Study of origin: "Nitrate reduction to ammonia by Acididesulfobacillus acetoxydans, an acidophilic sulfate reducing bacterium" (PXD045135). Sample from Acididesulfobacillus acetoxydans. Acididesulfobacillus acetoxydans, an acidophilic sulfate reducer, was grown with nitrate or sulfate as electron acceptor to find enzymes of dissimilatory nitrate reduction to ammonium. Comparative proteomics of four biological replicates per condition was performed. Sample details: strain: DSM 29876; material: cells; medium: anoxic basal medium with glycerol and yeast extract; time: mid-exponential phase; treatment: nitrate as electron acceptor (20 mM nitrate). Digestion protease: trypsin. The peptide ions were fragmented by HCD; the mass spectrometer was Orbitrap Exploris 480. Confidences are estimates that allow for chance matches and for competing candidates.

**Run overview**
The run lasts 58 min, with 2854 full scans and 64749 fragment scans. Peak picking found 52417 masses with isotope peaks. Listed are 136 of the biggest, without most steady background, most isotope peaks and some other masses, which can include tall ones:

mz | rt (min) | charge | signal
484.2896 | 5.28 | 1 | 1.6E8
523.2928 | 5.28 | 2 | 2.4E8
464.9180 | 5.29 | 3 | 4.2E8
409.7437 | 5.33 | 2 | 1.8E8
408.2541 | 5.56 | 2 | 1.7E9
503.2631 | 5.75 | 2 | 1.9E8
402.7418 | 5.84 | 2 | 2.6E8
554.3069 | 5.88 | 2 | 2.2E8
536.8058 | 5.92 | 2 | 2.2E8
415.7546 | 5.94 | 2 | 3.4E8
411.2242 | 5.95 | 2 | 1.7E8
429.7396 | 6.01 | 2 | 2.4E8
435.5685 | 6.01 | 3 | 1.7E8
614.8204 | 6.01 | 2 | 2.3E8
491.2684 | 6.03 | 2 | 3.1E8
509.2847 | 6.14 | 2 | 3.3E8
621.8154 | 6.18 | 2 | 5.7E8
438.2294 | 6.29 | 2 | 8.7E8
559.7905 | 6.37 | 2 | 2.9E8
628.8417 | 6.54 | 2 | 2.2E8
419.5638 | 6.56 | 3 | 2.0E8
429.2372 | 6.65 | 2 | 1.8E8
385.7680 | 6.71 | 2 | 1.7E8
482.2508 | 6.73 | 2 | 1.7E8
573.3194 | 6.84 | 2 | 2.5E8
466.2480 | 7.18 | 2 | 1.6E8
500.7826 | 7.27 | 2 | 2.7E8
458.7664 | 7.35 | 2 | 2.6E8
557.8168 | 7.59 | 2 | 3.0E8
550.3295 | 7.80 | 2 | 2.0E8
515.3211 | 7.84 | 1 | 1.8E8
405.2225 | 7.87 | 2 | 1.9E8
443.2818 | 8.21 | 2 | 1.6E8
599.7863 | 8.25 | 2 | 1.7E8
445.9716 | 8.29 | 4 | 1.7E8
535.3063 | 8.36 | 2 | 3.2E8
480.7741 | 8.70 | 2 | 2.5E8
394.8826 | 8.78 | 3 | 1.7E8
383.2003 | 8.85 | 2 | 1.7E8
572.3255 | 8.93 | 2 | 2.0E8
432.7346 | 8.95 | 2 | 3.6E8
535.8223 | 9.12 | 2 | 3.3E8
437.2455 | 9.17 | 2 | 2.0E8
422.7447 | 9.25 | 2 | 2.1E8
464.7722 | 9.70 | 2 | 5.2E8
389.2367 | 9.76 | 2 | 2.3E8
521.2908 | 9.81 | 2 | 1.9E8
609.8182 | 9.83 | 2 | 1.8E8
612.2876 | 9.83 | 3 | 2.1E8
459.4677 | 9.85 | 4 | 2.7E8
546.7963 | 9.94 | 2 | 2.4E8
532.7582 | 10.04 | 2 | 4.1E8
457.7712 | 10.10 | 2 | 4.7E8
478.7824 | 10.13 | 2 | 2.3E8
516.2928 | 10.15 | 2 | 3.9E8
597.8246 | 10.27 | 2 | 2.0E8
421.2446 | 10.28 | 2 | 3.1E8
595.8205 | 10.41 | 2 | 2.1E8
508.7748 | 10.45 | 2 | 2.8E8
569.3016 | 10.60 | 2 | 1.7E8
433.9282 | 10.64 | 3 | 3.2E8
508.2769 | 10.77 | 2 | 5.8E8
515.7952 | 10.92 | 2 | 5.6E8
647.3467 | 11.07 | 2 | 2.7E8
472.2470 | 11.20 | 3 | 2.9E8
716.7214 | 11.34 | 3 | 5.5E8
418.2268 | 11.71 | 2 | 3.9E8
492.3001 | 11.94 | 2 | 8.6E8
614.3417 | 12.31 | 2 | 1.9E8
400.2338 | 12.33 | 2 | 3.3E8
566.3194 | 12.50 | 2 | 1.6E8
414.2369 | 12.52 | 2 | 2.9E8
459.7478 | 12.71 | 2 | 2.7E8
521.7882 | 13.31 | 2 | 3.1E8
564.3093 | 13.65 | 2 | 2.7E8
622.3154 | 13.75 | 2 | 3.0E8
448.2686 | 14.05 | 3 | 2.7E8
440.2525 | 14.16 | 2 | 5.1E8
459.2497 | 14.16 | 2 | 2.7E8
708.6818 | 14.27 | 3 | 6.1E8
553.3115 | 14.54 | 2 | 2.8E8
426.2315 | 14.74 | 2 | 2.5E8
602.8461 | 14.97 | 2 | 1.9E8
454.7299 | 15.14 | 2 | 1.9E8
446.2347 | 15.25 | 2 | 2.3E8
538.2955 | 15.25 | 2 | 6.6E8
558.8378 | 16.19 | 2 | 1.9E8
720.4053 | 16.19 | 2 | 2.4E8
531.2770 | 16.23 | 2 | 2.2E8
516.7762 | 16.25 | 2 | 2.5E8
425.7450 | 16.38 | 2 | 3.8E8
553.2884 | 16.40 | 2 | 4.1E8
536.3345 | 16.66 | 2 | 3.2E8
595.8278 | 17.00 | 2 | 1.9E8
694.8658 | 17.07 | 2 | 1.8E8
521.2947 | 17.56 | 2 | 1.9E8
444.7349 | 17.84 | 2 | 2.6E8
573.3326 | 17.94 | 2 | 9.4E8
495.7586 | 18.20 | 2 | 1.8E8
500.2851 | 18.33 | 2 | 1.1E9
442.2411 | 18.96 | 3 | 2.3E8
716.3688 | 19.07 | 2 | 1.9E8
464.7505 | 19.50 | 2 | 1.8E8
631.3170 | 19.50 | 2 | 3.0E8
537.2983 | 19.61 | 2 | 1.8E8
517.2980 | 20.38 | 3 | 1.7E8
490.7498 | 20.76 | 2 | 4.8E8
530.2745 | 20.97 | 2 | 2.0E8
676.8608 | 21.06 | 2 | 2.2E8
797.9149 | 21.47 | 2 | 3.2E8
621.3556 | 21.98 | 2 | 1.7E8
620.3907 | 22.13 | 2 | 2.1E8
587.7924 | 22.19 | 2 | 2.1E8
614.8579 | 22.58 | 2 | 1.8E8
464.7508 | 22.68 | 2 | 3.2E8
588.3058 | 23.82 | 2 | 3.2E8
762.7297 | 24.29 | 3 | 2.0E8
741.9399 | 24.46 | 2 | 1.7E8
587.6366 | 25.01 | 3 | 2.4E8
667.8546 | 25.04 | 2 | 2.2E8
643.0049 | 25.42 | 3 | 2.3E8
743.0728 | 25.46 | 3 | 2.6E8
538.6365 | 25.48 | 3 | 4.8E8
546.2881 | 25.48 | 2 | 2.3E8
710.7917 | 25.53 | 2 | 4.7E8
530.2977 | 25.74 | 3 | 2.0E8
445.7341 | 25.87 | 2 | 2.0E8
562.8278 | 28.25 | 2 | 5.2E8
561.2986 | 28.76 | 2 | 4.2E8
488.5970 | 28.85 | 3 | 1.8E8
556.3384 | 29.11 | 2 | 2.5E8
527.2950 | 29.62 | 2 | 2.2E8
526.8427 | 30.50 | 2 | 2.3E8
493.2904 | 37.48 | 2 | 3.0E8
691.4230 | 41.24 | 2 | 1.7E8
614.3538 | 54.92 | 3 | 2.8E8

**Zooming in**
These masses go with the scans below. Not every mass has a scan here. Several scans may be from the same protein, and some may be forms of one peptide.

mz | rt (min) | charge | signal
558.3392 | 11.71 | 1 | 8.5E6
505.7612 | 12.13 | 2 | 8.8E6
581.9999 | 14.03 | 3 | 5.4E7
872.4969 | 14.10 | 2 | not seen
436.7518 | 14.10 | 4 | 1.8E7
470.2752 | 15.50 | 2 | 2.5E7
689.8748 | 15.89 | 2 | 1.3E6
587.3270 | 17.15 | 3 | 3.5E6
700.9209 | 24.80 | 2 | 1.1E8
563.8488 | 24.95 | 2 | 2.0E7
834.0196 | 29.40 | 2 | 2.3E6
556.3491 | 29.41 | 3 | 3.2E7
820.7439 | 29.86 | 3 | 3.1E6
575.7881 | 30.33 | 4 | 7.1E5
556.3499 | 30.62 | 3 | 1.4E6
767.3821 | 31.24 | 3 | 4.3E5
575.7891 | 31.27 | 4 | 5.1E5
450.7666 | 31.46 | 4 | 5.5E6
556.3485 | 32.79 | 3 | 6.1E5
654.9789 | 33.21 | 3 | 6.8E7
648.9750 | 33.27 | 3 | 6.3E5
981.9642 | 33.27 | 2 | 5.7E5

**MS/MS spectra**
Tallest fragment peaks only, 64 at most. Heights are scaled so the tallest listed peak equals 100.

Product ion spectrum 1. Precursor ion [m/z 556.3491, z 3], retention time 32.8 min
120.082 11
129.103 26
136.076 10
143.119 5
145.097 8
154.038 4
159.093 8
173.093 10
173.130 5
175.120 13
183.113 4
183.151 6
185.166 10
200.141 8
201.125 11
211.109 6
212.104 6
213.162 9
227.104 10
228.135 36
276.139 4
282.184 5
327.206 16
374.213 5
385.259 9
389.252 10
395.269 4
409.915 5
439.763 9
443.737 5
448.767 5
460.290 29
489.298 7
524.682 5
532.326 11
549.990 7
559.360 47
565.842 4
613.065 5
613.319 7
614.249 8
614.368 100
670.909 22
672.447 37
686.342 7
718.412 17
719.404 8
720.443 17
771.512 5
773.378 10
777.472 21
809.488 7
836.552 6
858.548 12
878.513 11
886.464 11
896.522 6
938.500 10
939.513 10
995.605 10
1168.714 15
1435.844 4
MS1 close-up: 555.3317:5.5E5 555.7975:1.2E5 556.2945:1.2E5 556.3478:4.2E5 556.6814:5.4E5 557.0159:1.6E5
Peak annotations: {"y1+ +R": 175.12, "y3+ +TI": 389.25, "y4+ +A": 460.29, "y5+ +V": 559.36, "y6+ +L": 672.45, "y7+ +V": 771.51, "y8+ +S": 858.55, "y11+ +PNV": 1168.71, "y15++": 777.47, "b2+ +LS": 201.13, "b8+": 809.49, "b9+ +S": 896.52, "b9++": 448.77, "b10+ +V": 995.61, "b2-H2O+": 183.11, "b9-H2O+": 878.51, "b9-H2O++": 439.76, "b10-H2O++": 489.30, "a2+": 173.13}
Candidates, best first:
1) LSGLKPNVSVLVATIR, near certain
Protein: Formate--tetrahydrofolate ligase (fhs, A0A8S0VVP6)
Looks chimeric with: ATGYWFPLR [z=2] - b2+ 173.09, y3+ 385.26, y4+ 532.33, y5+ 718.41, y7+ 938.50

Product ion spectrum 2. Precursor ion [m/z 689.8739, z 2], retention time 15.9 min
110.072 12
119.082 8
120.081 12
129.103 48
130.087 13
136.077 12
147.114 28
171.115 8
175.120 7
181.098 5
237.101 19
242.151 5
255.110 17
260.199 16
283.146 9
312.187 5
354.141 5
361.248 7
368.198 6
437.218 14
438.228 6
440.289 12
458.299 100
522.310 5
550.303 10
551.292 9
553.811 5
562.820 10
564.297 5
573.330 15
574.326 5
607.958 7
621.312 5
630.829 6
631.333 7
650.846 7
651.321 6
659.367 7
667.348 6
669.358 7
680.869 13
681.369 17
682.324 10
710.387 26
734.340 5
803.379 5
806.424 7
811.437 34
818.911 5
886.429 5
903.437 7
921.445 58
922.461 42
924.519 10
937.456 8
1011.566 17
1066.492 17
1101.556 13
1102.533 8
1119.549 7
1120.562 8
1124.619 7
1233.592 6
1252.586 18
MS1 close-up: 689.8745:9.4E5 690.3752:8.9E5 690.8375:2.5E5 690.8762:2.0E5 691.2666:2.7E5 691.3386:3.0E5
Peak annotations: {"y1+ +K": 147.11, "y2+ +L": 260.20, "y3+ +T": 361.25, "y4+ +P": 458.30, "y5+ +D": 573.33, "y6+ +H": 710.39, "y7+ +T": 811.44, "y8+ +L": 924.52, "y9+ +S": 1011.57, "y10++ +L": 562.82, "b2+ +TH(+15.99)": 255.11, "b3+ +L": 368.20, "b6+ +SLT": 669.36, "b7+ +H": 806.42, "b8+ +D": 921.45, "b10+ +PT": 1119.55, "y1-H2O+": 129.10, "y1-NH3+": 130.09, "y4-H2O+": 440.29, "y10-H2O++": 553.81, "y11-NH3++": 630.83, "b2-H2O+": 237.10, "b4-H2O+": 437.22, "b5-H2O+": 550.30, "b8-H2O+": 903.44, "b10-H2O+": 1101.56, "parent-H2O++": 680.87, "parent-NH3++": 681.37, "int(THD)": 354.14, "immonium H": 110.07, "y11-NH3++ isotope": 631.33, "b10+ isotope": 1120.56}
Candidates, best first:
1) TH(+15.99)LSLTHDPTLK, likely
Protein: Formate--tetrahydrofolate ligase (fhs, A0A8S0VVP6), if the peptide is right

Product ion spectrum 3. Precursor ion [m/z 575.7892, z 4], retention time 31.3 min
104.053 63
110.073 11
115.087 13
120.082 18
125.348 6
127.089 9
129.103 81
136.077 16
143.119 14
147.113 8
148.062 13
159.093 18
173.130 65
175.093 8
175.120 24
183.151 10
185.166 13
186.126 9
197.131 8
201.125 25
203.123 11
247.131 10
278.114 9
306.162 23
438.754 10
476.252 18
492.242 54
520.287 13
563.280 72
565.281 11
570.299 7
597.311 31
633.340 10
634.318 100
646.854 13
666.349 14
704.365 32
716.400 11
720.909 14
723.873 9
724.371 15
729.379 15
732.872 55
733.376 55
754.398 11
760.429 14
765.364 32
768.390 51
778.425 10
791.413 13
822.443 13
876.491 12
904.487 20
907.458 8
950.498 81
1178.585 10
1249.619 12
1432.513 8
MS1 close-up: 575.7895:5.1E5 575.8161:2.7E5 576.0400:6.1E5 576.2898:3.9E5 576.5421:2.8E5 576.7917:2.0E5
Peak annotations: {"y1+ +R": 175.12, "y2+ +M": 306.16, "y3+ +W": 492.24, "y4+ +A": 563.28, "y5+ +A": 634.32, "y6+ +M": 765.36, "b9++": 476.25, "b11++ +LE": 597.31, "b12++ +V": 646.85, "b13++ +D": 704.37, "b14++ +G": 732.87, "b15++ +A": 768.39, "b14-H2O++": 723.87, "int(GK)": 186.13, "immonium M": 104.05, "immonium H": 110.07, "immonium W": 159.09, "b14-H2O++ isotope": 724.37, "b14++ isotope": 733.38}
Candidates, best first:
1) TGKPITTHDLEVDGAMAAWMR, near certain
Protein: Formate--tetrahydrofolate ligase (fhs, A0A8S0VVP6)

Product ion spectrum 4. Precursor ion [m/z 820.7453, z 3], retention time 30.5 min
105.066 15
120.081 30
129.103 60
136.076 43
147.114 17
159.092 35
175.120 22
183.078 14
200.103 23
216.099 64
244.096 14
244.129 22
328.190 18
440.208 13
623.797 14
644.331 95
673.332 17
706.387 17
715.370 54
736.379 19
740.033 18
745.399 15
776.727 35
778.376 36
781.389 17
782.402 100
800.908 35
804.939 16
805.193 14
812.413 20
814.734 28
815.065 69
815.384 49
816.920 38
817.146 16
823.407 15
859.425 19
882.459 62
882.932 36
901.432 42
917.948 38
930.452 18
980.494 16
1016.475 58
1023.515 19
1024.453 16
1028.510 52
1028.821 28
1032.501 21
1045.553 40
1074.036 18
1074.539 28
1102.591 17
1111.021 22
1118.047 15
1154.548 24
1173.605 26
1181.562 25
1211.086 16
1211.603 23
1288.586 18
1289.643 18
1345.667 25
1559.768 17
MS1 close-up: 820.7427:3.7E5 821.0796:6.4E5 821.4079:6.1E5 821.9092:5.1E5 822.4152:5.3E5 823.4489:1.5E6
Peak annotations: {"y1+ +K": 147.11, "y6+": 644.33, "y7+ +A": 715.37, "y8+ +W": 901.43, "y9+ +D": 1016.48, "b3+ +VDL": 328.19, "b9+": 1045.55, "b10+ +G": 1102.59, "b11+ +A": 1173.61, "b13+ +DG": 1345.67, "b13++": 673.33, "b15+ +VD": 1559.77, "y1-H2O+": 129.10, "y11-H2O+": 1154.55, "parent-H2O+++": 814.73, "parent-NH3+++": 815.07, "immonium Y": 136.08, "immonium W": 159.09}
Candidates, best first:
1) VDLVAREVYGADGVDWAPEAEAK, very likely
Protein: Formate--tetrahydrofolate ligase (fhs, A0A8S0VVP6)

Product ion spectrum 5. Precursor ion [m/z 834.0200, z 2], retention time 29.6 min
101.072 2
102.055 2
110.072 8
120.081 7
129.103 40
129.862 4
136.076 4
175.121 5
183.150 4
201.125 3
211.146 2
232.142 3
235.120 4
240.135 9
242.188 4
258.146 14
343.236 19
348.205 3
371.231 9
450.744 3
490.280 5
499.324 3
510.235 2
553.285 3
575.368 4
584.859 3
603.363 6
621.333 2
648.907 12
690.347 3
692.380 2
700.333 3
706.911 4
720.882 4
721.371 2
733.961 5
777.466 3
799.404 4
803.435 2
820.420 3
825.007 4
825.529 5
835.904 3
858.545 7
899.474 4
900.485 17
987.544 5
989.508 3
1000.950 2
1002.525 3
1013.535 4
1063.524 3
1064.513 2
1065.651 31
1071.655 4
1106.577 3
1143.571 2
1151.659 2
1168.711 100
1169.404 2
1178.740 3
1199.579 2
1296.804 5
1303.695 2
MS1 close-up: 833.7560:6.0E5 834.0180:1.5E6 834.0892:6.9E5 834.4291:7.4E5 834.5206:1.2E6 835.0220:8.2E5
The same neutral mass as scan 1, at another charge, but 3 min earlier. The peaks in common include that scan's b2+, y1+, y8+ and y11+.
Peak annotations: {"y1+ +R": 175.12, "y8+": 858.55, "y10+ +NV": 1071.66, "y11+ +P": 1168.71, "y11++": 584.86, "y12+ +K": 1296.80, "y12++": 648.91, "y14++ +GL": 733.96, "b2+ +LS": 201.13, "b3+ +G": 258.15, "b4+ +L": 371.23, "b5+ +K": 499.32, "b3-H2O+": 240.14, "a4+": 343.24, "parent-H2O++": 825.01, "int(LK)": 242.19}
Candidates, best first:
1) LSGLKPNVSVLVATIR, near certain
Protein: Formate--tetrahydrofolate ligase (fhs, A0A8S0VVP6)

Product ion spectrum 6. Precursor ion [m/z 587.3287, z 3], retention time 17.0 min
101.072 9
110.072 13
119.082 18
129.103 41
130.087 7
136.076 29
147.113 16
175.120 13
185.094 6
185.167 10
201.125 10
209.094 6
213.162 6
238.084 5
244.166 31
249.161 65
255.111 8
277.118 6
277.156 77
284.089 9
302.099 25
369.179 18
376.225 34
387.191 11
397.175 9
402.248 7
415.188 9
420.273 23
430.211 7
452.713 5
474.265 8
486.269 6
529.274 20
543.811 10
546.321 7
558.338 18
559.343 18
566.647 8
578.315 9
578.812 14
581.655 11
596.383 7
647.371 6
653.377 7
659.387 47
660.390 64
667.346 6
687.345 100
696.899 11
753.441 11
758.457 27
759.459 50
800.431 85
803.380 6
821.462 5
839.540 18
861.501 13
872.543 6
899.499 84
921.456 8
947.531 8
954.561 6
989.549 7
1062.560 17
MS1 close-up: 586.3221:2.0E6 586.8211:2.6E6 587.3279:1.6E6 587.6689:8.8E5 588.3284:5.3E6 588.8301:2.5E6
Peak annotations: {"y1+ +K": 147.11, "y2+ +P": 244.17, "y8+": 839.54, "y8++": 420.27, "y9+ +D": 954.56, "y10++ +H": 546.32, "y12++ +LT": 653.38, "y13++ +S": 696.90, "y14++ +L": 753.44, "b2+ +TH(+15.99)": 255.11, "b8+": 921.46, "y1-H2O+": 129.10, "y1-NH3+": 130.09, "y15-NH3++": 821.46, "parent-NH3+++": 581.66, "immonium H": 110.07}
Candidates, best first:
1) TH(+15.99)LSLTHDPTLKGVPK, toss-up
Protein: Formate--tetrahydrofolate ligase (fhs, A0A8S0VVP6), if the peptide is right

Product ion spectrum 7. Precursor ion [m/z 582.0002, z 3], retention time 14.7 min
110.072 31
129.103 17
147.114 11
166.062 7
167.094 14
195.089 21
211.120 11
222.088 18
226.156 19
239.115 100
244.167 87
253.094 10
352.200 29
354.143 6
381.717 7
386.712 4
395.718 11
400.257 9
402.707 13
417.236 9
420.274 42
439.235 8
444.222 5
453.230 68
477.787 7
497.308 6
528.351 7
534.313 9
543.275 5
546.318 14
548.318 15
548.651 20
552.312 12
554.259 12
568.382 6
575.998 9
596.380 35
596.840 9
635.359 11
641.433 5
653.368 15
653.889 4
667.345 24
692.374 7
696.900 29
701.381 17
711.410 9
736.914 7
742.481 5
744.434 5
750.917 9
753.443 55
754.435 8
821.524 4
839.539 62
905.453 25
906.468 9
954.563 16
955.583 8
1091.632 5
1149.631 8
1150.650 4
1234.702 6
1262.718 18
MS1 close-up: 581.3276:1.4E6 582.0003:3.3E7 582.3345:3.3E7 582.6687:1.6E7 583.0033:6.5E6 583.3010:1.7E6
Peak annotations: {"y1+ +K": 147.11, "y2+ +P": 244.17, "y4+ +GV": 400.26, "y5+ +K": 528.35, "y6+ +L": 641.43, "y7+ +T": 742.48, "y8+ +P": 839.54, "y8++": 420.27, "y9+ +D": 954.56, "y9++": 477.79, "y10+ +H": 1091.63, "y10++": 546.32, "y11++ +T": 596.84, "y13++ +SL": 696.90, "y14++ +L": 753.44, "y15+++ +H": 548.32, "b2+ +TH": 239.12, "b3+ +L": 352.20, "b4+ +S": 439.24, "b5+ +L": 552.31, "b6+ +T": 653.37, "b7++ +H": 395.72, "b8+ +D": 905.45, "b8++": 453.23, "b13++": 701.38, "b14++ +V": 750.92, "y1-H2O+": 129.10, "y2-H2O+": 226.16, "y8-H2O+": 821.52, "y14-H2O++": 744.43, "b6-H2O+": 635.36, "b7-H2O++": 386.71, "b8-H2O++": 444.22, "b10-H2O++": 543.28, "b13-H2O++": 692.37, "a2+": 211.12, "parent-H2O+++": 576.00, "int(HD)": 253.09, "int(THD)": 354.14, "int(PTLKG)": 497.31, "int(PTLKGV)": 596.38, "immonium H": 110.07, "y15+++ isotope": 548.65}
Candidates, best first:
1) THLSLTHDPTLKGVPK, near certain
Protein: Formate--tetrahydrofolate ligase (fhs, A0A8S0VVP6)

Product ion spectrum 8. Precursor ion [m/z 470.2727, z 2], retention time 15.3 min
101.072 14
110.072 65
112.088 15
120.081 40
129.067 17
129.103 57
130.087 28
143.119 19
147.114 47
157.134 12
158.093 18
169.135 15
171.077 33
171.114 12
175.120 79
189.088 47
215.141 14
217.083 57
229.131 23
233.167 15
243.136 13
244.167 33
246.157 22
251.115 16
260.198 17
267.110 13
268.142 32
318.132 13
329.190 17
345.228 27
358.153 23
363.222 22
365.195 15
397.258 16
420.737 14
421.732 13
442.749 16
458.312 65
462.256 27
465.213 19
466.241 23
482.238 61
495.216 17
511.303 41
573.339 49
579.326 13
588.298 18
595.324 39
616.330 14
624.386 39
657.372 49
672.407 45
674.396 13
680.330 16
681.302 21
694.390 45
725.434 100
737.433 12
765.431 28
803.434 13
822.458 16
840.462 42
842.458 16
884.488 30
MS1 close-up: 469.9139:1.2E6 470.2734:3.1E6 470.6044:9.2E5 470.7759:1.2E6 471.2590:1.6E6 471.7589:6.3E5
Peak annotations: {"y1+ +R": 175.12, "y2+ +A": 246.16, "y3+ +V": 345.23, "y4+ +L": 458.31, "y5+ +D": 573.34, "y6+ +V": 672.41, "b2+ +(-17.03)-QR": 268.14, "b4+ +VD": 482.24, "b5+ +L": 595.32, "b6+ +V": 694.39, "b7+ +A": 765.43, "y1-NH3+": 158.09, "y2-NH3+": 229.13, "b2-NH3+": 251.12, "b4-NH3+": 465.21, "a7+": 737.43, "immonium Q": 101.07, "immonium R-NH3": 112.09}
Candidates, best first:
1) (-17.03)-QRVDLVAR, near certain
Protein: Formate--tetrahydrofolate ligase (fhs, A0A8S0VVP6)

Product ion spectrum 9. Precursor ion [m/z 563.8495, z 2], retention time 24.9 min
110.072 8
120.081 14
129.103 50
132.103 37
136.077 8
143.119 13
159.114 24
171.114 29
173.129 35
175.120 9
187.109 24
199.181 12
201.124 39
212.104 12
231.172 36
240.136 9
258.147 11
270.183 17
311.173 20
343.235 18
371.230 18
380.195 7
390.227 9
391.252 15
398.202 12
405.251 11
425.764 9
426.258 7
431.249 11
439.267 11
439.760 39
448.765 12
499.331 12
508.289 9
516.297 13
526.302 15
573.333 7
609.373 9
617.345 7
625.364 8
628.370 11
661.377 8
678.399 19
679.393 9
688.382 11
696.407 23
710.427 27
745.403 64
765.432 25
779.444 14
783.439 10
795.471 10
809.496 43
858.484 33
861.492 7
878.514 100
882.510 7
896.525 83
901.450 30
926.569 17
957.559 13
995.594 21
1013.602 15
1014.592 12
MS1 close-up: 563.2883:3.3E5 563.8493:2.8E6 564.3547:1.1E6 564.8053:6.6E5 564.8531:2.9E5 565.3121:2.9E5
Relative to scan 5, the neutral mass is about 540.34 Da lighter. The peaks in common include that scan's b2+, b3+, b4+ and b5+. Shifted by that mass: scan 5's y11+ to 628.37 (y6+ here).
Peak annotations: {"y1+ +L": 132.10, "y2+ +V": 231.17, "y6+": 628.37, "y9+ +GLK": 926.57, "y10+ +S": 1013.60, "b2+ +LS": 201.12, "b3+ +G": 258.15, "b4+ +L": 371.23, "b5+ +K": 499.33, "b7+ +PN": 710.43, "b8+ +V": 809.50, "b8++": 405.25, "b9+ +S": 896.53, "b9++": 448.77, "b10+ +V": 995.59, "b3-H2O+": 240.14, "b9-H2O+": 878.51, "b9-H2O++": 439.76, "a2+": 173.13, "a4+": 343.24, "int(GL-CO)": 143.12, "int(VS-CO)": 159.11, "int(GL)": 171.11, "int(VS)": 187.11, "int(PN)": 212.10, "int(PNV)": 311.17, "int(KPNV)": 439.27}
Candidates, best first:
1) LSGLKPNVSVL, near certain
Protein: Formate--tetrahydrofolate ligase (fhs, A0A8S0VVP6)

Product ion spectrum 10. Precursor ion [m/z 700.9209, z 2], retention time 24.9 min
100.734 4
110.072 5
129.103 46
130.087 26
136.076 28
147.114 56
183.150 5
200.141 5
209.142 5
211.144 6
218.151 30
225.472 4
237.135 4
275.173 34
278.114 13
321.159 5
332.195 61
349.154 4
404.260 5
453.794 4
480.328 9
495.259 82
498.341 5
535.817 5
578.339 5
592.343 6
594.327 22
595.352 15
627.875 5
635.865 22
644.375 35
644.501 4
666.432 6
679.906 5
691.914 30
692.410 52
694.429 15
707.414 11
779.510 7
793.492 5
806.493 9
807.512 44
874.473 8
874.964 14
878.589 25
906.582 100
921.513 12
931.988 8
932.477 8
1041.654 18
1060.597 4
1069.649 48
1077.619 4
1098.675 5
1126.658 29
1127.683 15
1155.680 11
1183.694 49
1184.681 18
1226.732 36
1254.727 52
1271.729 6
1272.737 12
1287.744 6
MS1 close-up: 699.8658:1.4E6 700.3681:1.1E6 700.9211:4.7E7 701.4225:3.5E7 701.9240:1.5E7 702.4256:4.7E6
Peak annotations: {"y1+ +K": 147.11, "y2+ +A": 218.15, "y3+ +G": 275.17, "y4+ +G": 332.20, "y5+ +Y": 495.26, "y6+ +V": 594.33, "y7+ +L": 707.41, "y8+ +V": 806.49, "y9+ +D": 921.51, "y10+ +R": 1077.62, "y12+ +PI": 1287.74, "y12++": 644.38, "b2+ +LP": 211.14, "b4+ +IR": 480.33, "b5+ +D": 595.35, "b6+ +V": 694.43, "b7+ +L": 807.51, "b7++": 404.26, "b8+ +V": 906.58, "b8++": 453.79, "b9+ +Y": 1069.65, "b10+ +G": 1126.66, "b11+ +G": 1183.69, "b11++": 592.34, "b12+ +A": 1254.73, "b12++": 627.88, "y1-H2O+": 129.10, "y1-NH3+": 130.09, "y2-H2O+": 200.14, "y10-NH3+": 1060.60, "y12-NH3++": 635.87, "b5-NH3+": 578.34, "a2+": 183.15, "a6+": 666.43, "a8+": 878.59, "a9+": 1041.65, "a10+": 1098.68, "a12+": 1226.73, "parent-H2O++": 691.91, "parent-NH3++": 692.41, "int(YGG)": 278.11, "int(YGGA)": 349.15, "immonium Y": 136.08}
Candidates, best first:
1) LPIRDVLVYGGAK, near certain
Protein: Formate--tetrahydrofolate ligase (fhs, A0A8S0VVP6)

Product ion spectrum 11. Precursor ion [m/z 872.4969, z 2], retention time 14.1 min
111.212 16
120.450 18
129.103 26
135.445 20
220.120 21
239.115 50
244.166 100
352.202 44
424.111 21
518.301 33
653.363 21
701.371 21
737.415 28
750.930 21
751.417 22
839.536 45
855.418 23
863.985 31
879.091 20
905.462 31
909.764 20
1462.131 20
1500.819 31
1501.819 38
The same neutral mass as scan 7, at another charge. The peaks in common include scan 7's b2+, b3+, b6+, b8+, b13++, y2+ and y8+.
Peak annotations: {"y2+ +PK": 244.17, "y8+": 839.54, "b2+ +TH": 239.12, "b3+ +L": 352.20, "b6+ +SLT": 653.36, "b8+ +HD": 905.46, "b13++": 701.37, "b14+ +V": 1500.82, "y1-H2O+": 129.10, "parent-NH3++": 863.99, "b14+ isotope": 1501.82}
Candidates, best first:
1) THLSLTHDPTLKGVPK, very likely
Protein: Formate--tetrahydrofolate ligase (fhs, A0A8S0VVP6)

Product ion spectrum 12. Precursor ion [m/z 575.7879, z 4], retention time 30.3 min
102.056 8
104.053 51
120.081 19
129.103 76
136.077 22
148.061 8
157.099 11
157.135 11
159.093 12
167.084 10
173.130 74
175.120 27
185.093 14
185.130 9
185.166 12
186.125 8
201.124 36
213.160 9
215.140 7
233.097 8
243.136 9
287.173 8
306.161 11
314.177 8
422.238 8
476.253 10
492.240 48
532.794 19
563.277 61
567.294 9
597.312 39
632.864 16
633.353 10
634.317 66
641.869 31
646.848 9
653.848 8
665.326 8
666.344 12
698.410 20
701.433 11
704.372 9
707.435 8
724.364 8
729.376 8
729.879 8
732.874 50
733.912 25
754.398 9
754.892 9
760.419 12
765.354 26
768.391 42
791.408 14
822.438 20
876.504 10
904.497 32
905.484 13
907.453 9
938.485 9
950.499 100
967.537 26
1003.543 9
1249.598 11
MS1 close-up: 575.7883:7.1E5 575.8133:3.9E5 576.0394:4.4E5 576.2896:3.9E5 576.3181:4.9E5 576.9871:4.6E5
The same precursor as scan 3. The peaks in common include scan 3's b14++, b15++, y1+, y2+, y3+, y4+, y5+ and y6+.
Peak annotations: {"y1+ +R": 175.12, "y2+ +M": 306.16, "y3+ +W": 492.24, "y4+ +A": 563.28, "y5+ +A": 634.32, "y6+ +M": 765.35, "b3+ +TGK": 287.17, "b9++": 476.25, "b10++ +L": 532.79, "b11++ +E": 597.31, "b12++ +V": 646.85, "b13++ +D": 704.37, "b14++ +G": 732.87, "b15++ +A": 768.39, "b14-NH3++": 724.36, "int(PITTHD)": 665.33, "immonium E": 102.06, "immonium M": 104.05, "immonium W": 159.09}
Candidates, best first:
1) TGKPITTHDLEVDGAMAAWMR, near certain
Protein: Formate--tetrahydrofolate ligase (fhs, A0A8S0VVP6)

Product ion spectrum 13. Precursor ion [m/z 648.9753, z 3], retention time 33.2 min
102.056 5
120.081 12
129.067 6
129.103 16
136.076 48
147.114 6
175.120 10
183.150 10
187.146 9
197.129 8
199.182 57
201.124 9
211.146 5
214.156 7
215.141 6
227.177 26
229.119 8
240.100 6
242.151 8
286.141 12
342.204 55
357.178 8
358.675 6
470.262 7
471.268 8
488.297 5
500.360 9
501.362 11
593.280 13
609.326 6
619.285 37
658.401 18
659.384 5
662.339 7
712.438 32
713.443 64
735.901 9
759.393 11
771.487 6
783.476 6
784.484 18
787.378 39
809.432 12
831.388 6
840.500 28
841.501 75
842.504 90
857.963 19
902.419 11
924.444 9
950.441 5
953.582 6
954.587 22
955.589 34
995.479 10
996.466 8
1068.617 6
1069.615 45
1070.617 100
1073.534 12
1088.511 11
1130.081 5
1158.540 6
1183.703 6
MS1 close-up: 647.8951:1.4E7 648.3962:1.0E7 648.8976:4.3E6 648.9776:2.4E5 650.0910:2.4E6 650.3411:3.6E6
Peak annotations: {"y1+ +K": 147.11, "y6+": 662.34, "y8+ +DF": 924.44, "y9+ +A": 995.48, "y10+ +Y": 1158.54, "b5+": 619.29, "b6++ +P": 358.68, "b7+ +A": 787.38, "b8+ +Y": 950.44, "y1-H2O+": 129.10, "immonium E": 102.06, "immonium F": 120.08, "immonium Y": 136.08}
Candidates, best first:
1) RFEADPAYADFAT(-18.01)MMVK, long shot
2) RFEADPAYAD(-18.01)FATMMVK, long shot
The doubt is over which residue is modified.
Protein: Formate--tetrahydrofolate ligase (fhs, A0A8S0VVP6), if the peptide is right

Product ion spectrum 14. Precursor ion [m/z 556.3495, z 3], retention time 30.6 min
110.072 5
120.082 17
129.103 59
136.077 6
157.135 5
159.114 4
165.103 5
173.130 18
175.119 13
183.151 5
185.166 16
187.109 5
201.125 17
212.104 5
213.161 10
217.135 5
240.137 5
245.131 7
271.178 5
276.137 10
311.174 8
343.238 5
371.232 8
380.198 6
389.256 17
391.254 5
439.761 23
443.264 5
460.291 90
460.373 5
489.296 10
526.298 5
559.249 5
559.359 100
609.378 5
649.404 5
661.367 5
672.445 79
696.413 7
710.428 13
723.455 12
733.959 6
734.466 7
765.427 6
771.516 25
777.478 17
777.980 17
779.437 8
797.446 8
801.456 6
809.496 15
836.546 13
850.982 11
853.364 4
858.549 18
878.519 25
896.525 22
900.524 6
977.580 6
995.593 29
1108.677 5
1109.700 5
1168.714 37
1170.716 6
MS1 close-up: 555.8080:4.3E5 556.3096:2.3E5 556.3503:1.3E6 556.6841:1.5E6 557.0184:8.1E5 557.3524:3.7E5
The same precursor as scan 1, but 2 min earlier. Shared peaks include that scan's y3+, y4+, y5+, y6+, y7+, y8+, y11+ and y15++.
Peak annotations: {"y1+ +R": 175.12, "y3+ +TI": 389.26, "y4+ +A": 460.29, "y5+ +V": 559.36, "y6+ +L": 672.45, "y7+ +V": 771.52, "y8+ +S": 858.55, "y11+ +PNV": 1168.71, "y14++ +GLK": 733.96, "y15++ +S": 777.48, "b2+ +LS": 201.13, "b4+ +GL": 371.23, "b7+ +KPN": 710.43, "b8+ +V": 809.50, "b9+ +S": 896.53, "b10+ +V": 995.59, "b11+ +L": 1108.68, "y2-NH3+": 271.18, "y4-NH3+": 443.26, "b3-H2O+": 240.14, "b9-H2O+": 878.52, "b9-H2O++": 439.76, "b10-H2O+": 977.58, "b10-H2O++": 489.30, "a2+": 173.13, "a4+": 343.24, "int(VS-CO)": 159.11, "int(VL-CO)": 185.17, "int(VS)": 187.11, "int(PN)": 212.10, "int(VL)": 213.16, "int(PNV)": 311.17, "y14++ isotope": 734.47, "y15++ isotope": 777.98}
Candidates, best first:
1) LSGLKPNVSVLVATIR, near certain
Protein: Formate--tetrahydrofolate ligase (fhs, A0A8S0VVP6)

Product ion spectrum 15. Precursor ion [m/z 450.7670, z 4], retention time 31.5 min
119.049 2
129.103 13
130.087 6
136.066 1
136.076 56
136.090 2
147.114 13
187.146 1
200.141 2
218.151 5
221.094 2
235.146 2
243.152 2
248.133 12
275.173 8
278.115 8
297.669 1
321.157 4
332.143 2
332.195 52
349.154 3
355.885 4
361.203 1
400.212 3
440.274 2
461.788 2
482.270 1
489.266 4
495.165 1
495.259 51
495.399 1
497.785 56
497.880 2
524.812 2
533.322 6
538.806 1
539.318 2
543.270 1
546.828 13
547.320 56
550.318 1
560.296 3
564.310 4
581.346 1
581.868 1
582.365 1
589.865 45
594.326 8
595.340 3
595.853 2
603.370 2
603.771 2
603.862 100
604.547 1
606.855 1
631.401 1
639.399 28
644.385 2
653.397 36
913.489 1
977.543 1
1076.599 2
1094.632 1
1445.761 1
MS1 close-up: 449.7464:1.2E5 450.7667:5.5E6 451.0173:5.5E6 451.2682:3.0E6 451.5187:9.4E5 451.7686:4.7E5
Compared with scan 10, the neutral mass is about 399.21 Da heavier. Shared peaks include scan 10's y1+, y2+, y3+, y4+, y5+, y6+ and y12++. Moved by the same mass, divided by the ion's charge: scan 10's b7++ to 603.86 (b10++ here), b8++ to 653.40 (b11++ here).
Peak annotations: {"y1+ +K": 147.11, "y2+ +A": 218.15, "y3+ +G": 275.17, "y4+ +G": 332.20, "y5+ +Y": 495.26, "y5++": 248.13, "y6+ +V": 594.33, "y6++": 297.67, "y11++": 595.85, "y12++ +P": 644.39, "b3+ +GWR": 400.21, "b7++": 440.27, "b8++ +D": 497.79, "b9++ +V": 547.32, "b10++ +L": 603.86, "b11++ +V": 653.40, "y1-H2O+": 129.10, "y1-NH3+": 130.09, "y2-H2O+": 200.14, "b8-NH3+": 977.54, "b9-NH3+": 1076.60, "b9-NH3++": 538.81, "int(YG)": 221.09, "int(YGG)": 278.12, "int(YGGA)": 349.15, "int(PIRDV)": 581.35, "immonium Y": 136.08}
Candidates, best first:
1) GWRLPIRDVLVYGGAK, near certain
Protein: Formate--tetrahydrofolate ligase (fhs, A0A8S0VVP6)

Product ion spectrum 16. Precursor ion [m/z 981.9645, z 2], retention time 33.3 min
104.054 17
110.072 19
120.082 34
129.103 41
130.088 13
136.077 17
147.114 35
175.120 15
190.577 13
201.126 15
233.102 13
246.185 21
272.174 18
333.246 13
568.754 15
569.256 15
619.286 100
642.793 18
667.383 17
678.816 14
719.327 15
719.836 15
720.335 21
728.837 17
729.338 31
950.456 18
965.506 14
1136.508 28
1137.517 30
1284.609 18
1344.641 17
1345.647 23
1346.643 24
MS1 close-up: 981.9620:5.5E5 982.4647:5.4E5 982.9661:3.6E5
Peak annotations: {"y1+ +K": 147.11, "y2+ +V": 246.19, "y12+": 1344.64, "b5+": 619.29, "b8+ +PAY": 950.46, "b10+ +AD": 1136.51, "b10++": 568.75, "y1-H2O+": 129.10, "y1-NH3+": 130.09, "b13-H2O++": 719.33, "immonium M": 104.05, "immonium F": 120.08, "immonium Y": 136.08, "b10++ isotope": 569.26, "b10+ isotope": 1137.52, "y12+ isotope": 1345.65, "y12+ 2nd isotope": 1346.64}
Candidates, best first:
1) RFEADPAYADFATMMVK, very likely
Protein: Formate--tetrahydrofolate ligase (fhs, A0A8S0VVP6)

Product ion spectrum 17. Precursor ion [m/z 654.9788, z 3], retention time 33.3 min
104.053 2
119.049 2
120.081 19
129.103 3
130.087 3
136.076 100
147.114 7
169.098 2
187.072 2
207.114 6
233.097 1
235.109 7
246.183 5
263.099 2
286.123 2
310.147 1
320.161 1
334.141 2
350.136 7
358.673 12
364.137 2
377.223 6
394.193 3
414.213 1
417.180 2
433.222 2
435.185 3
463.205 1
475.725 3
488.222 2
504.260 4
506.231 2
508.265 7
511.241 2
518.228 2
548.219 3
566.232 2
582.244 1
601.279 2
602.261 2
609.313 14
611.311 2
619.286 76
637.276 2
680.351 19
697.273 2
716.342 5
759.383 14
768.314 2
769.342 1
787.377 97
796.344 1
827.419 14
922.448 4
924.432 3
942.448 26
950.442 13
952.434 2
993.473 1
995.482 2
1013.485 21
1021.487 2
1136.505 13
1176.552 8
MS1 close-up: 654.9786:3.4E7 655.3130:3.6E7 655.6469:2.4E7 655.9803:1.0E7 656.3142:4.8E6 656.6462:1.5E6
Same neutral mass as scan 16, at another charge and at about the same time. Recurring here: that scan's b5+, b8+, b10+, y1+ and y2+.
Peak annotations: {"y1+ +K": 147.11, "y2+ +V": 246.18, "y3+ +M": 377.22, "y4+ +M": 508.27, "y5+ +T": 609.31, "y6+ +A": 680.35, "y7+ +F": 827.42, "y7++": 414.21, "y8+ +D": 942.45, "y9+ +A": 1013.49, "y10+ +Y": 1176.55, "b3+ +RFE": 433.22, "b4+ +A": 504.26, "b5+ +D": 619.29, "b5++": 310.15, "b6+ +P": 716.34, "b6++": 358.67, "b7+ +A": 787.38, "b7++": 394.19, "b8+ +Y": 950.44, "b8++": 475.73, "b9+ +A": 1021.49, "b9++": 511.24, "b10+ +D": 1136.51, "y1-H2O+": 129.10, "y1-NH3+": 130.09, "y8-H2O+": 924.43, "y9-H2O+": 995.48, "b5-H2O+": 601.28, "b5-NH3+": 602.26, "a7+": 759.38, "a8+": 922.45, "int(PA)": 169.10, "int(AD)": 187.07, "int(AY-CO)": 207.11, "int(TM)": 233.10, "int(AY)": 235.11, "int(FAT)": 320.16, "int(ADF)": 334.14, "int(YAD)": 350.14, "int(TMM)": 364.14, "int(TMMV)": 463.21, "int(PAYAD)": 518.23, "immonium M": 104.05, "immonium F": 120.08, "immonium Y": 136.08}
Candidates, best first:
1) RFEADPAYADFATMMVK, near certain
Protein: Formate--tetrahydrofolate ligase (fhs, A0A8S0VVP6)

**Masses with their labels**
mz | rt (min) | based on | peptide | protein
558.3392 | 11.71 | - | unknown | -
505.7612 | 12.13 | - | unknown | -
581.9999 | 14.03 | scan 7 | THLSLTHDPTLKGVPK | fhs
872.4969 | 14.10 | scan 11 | THLSLTHDPTLKGVPK | fhs
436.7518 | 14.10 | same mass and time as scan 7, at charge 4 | THLSLTHDPTLKGVPK | fhs
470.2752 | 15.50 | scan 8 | (-17.03)-QRVDLVAR | fhs
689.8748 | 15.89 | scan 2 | TH(+15.99)LSLTHDPTLK (uncertain) | fhs, if the peptide is right
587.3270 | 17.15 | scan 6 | TH(+15.99)LSLTHDPTLKGVPK (only a guess) | fhs, if the peptide is right
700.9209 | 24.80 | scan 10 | LPIRDVLVYGGAK | fhs
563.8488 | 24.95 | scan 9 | LSGLKPNVSVL | fhs
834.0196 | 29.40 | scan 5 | LSGLKPNVSVLVATIR | fhs
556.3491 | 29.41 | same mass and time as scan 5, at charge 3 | LSGLKPNVSVLVATIR | fhs
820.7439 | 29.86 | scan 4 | VDLVAREVYGADGVDWAPEAEAK | fhs
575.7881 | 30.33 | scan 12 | TGKPITTHDLEVDGAMAAWMR | fhs
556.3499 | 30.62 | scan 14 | LSGLKPNVSVLVATIR | fhs
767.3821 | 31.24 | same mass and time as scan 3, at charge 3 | TGKPITTHDLEVDGAMAAWMR | fhs
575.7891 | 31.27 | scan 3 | TGKPITTHDLEVDGAMAAWMR | fhs
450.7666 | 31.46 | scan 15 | GWRLPIRDVLVYGGAK | fhs
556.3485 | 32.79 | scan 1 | LSGLKPNVSVLVATIR | fhs
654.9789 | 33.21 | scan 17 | RFEADPAYADFATMMVK | fhs
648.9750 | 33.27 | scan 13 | RFEADPAYADFAT(-18.01)MMVK (only a guess) | fhs, if the peptide is right
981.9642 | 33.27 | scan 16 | RFEADPAYADFATMMVK | fhs

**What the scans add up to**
- Scans 1, 3, 4, 5, 7, 8, 9, 10, 11, 12, 14, 15, 16 and 17: 9 peptides of Formate--tetrahydrofolate ligase (fhs, A0A8S0VVP6). These scans cover residues 250-270, 338-353, 474-498 and 501-549 of its 586 residues. Scans 2, 6 and 13 may belong here too.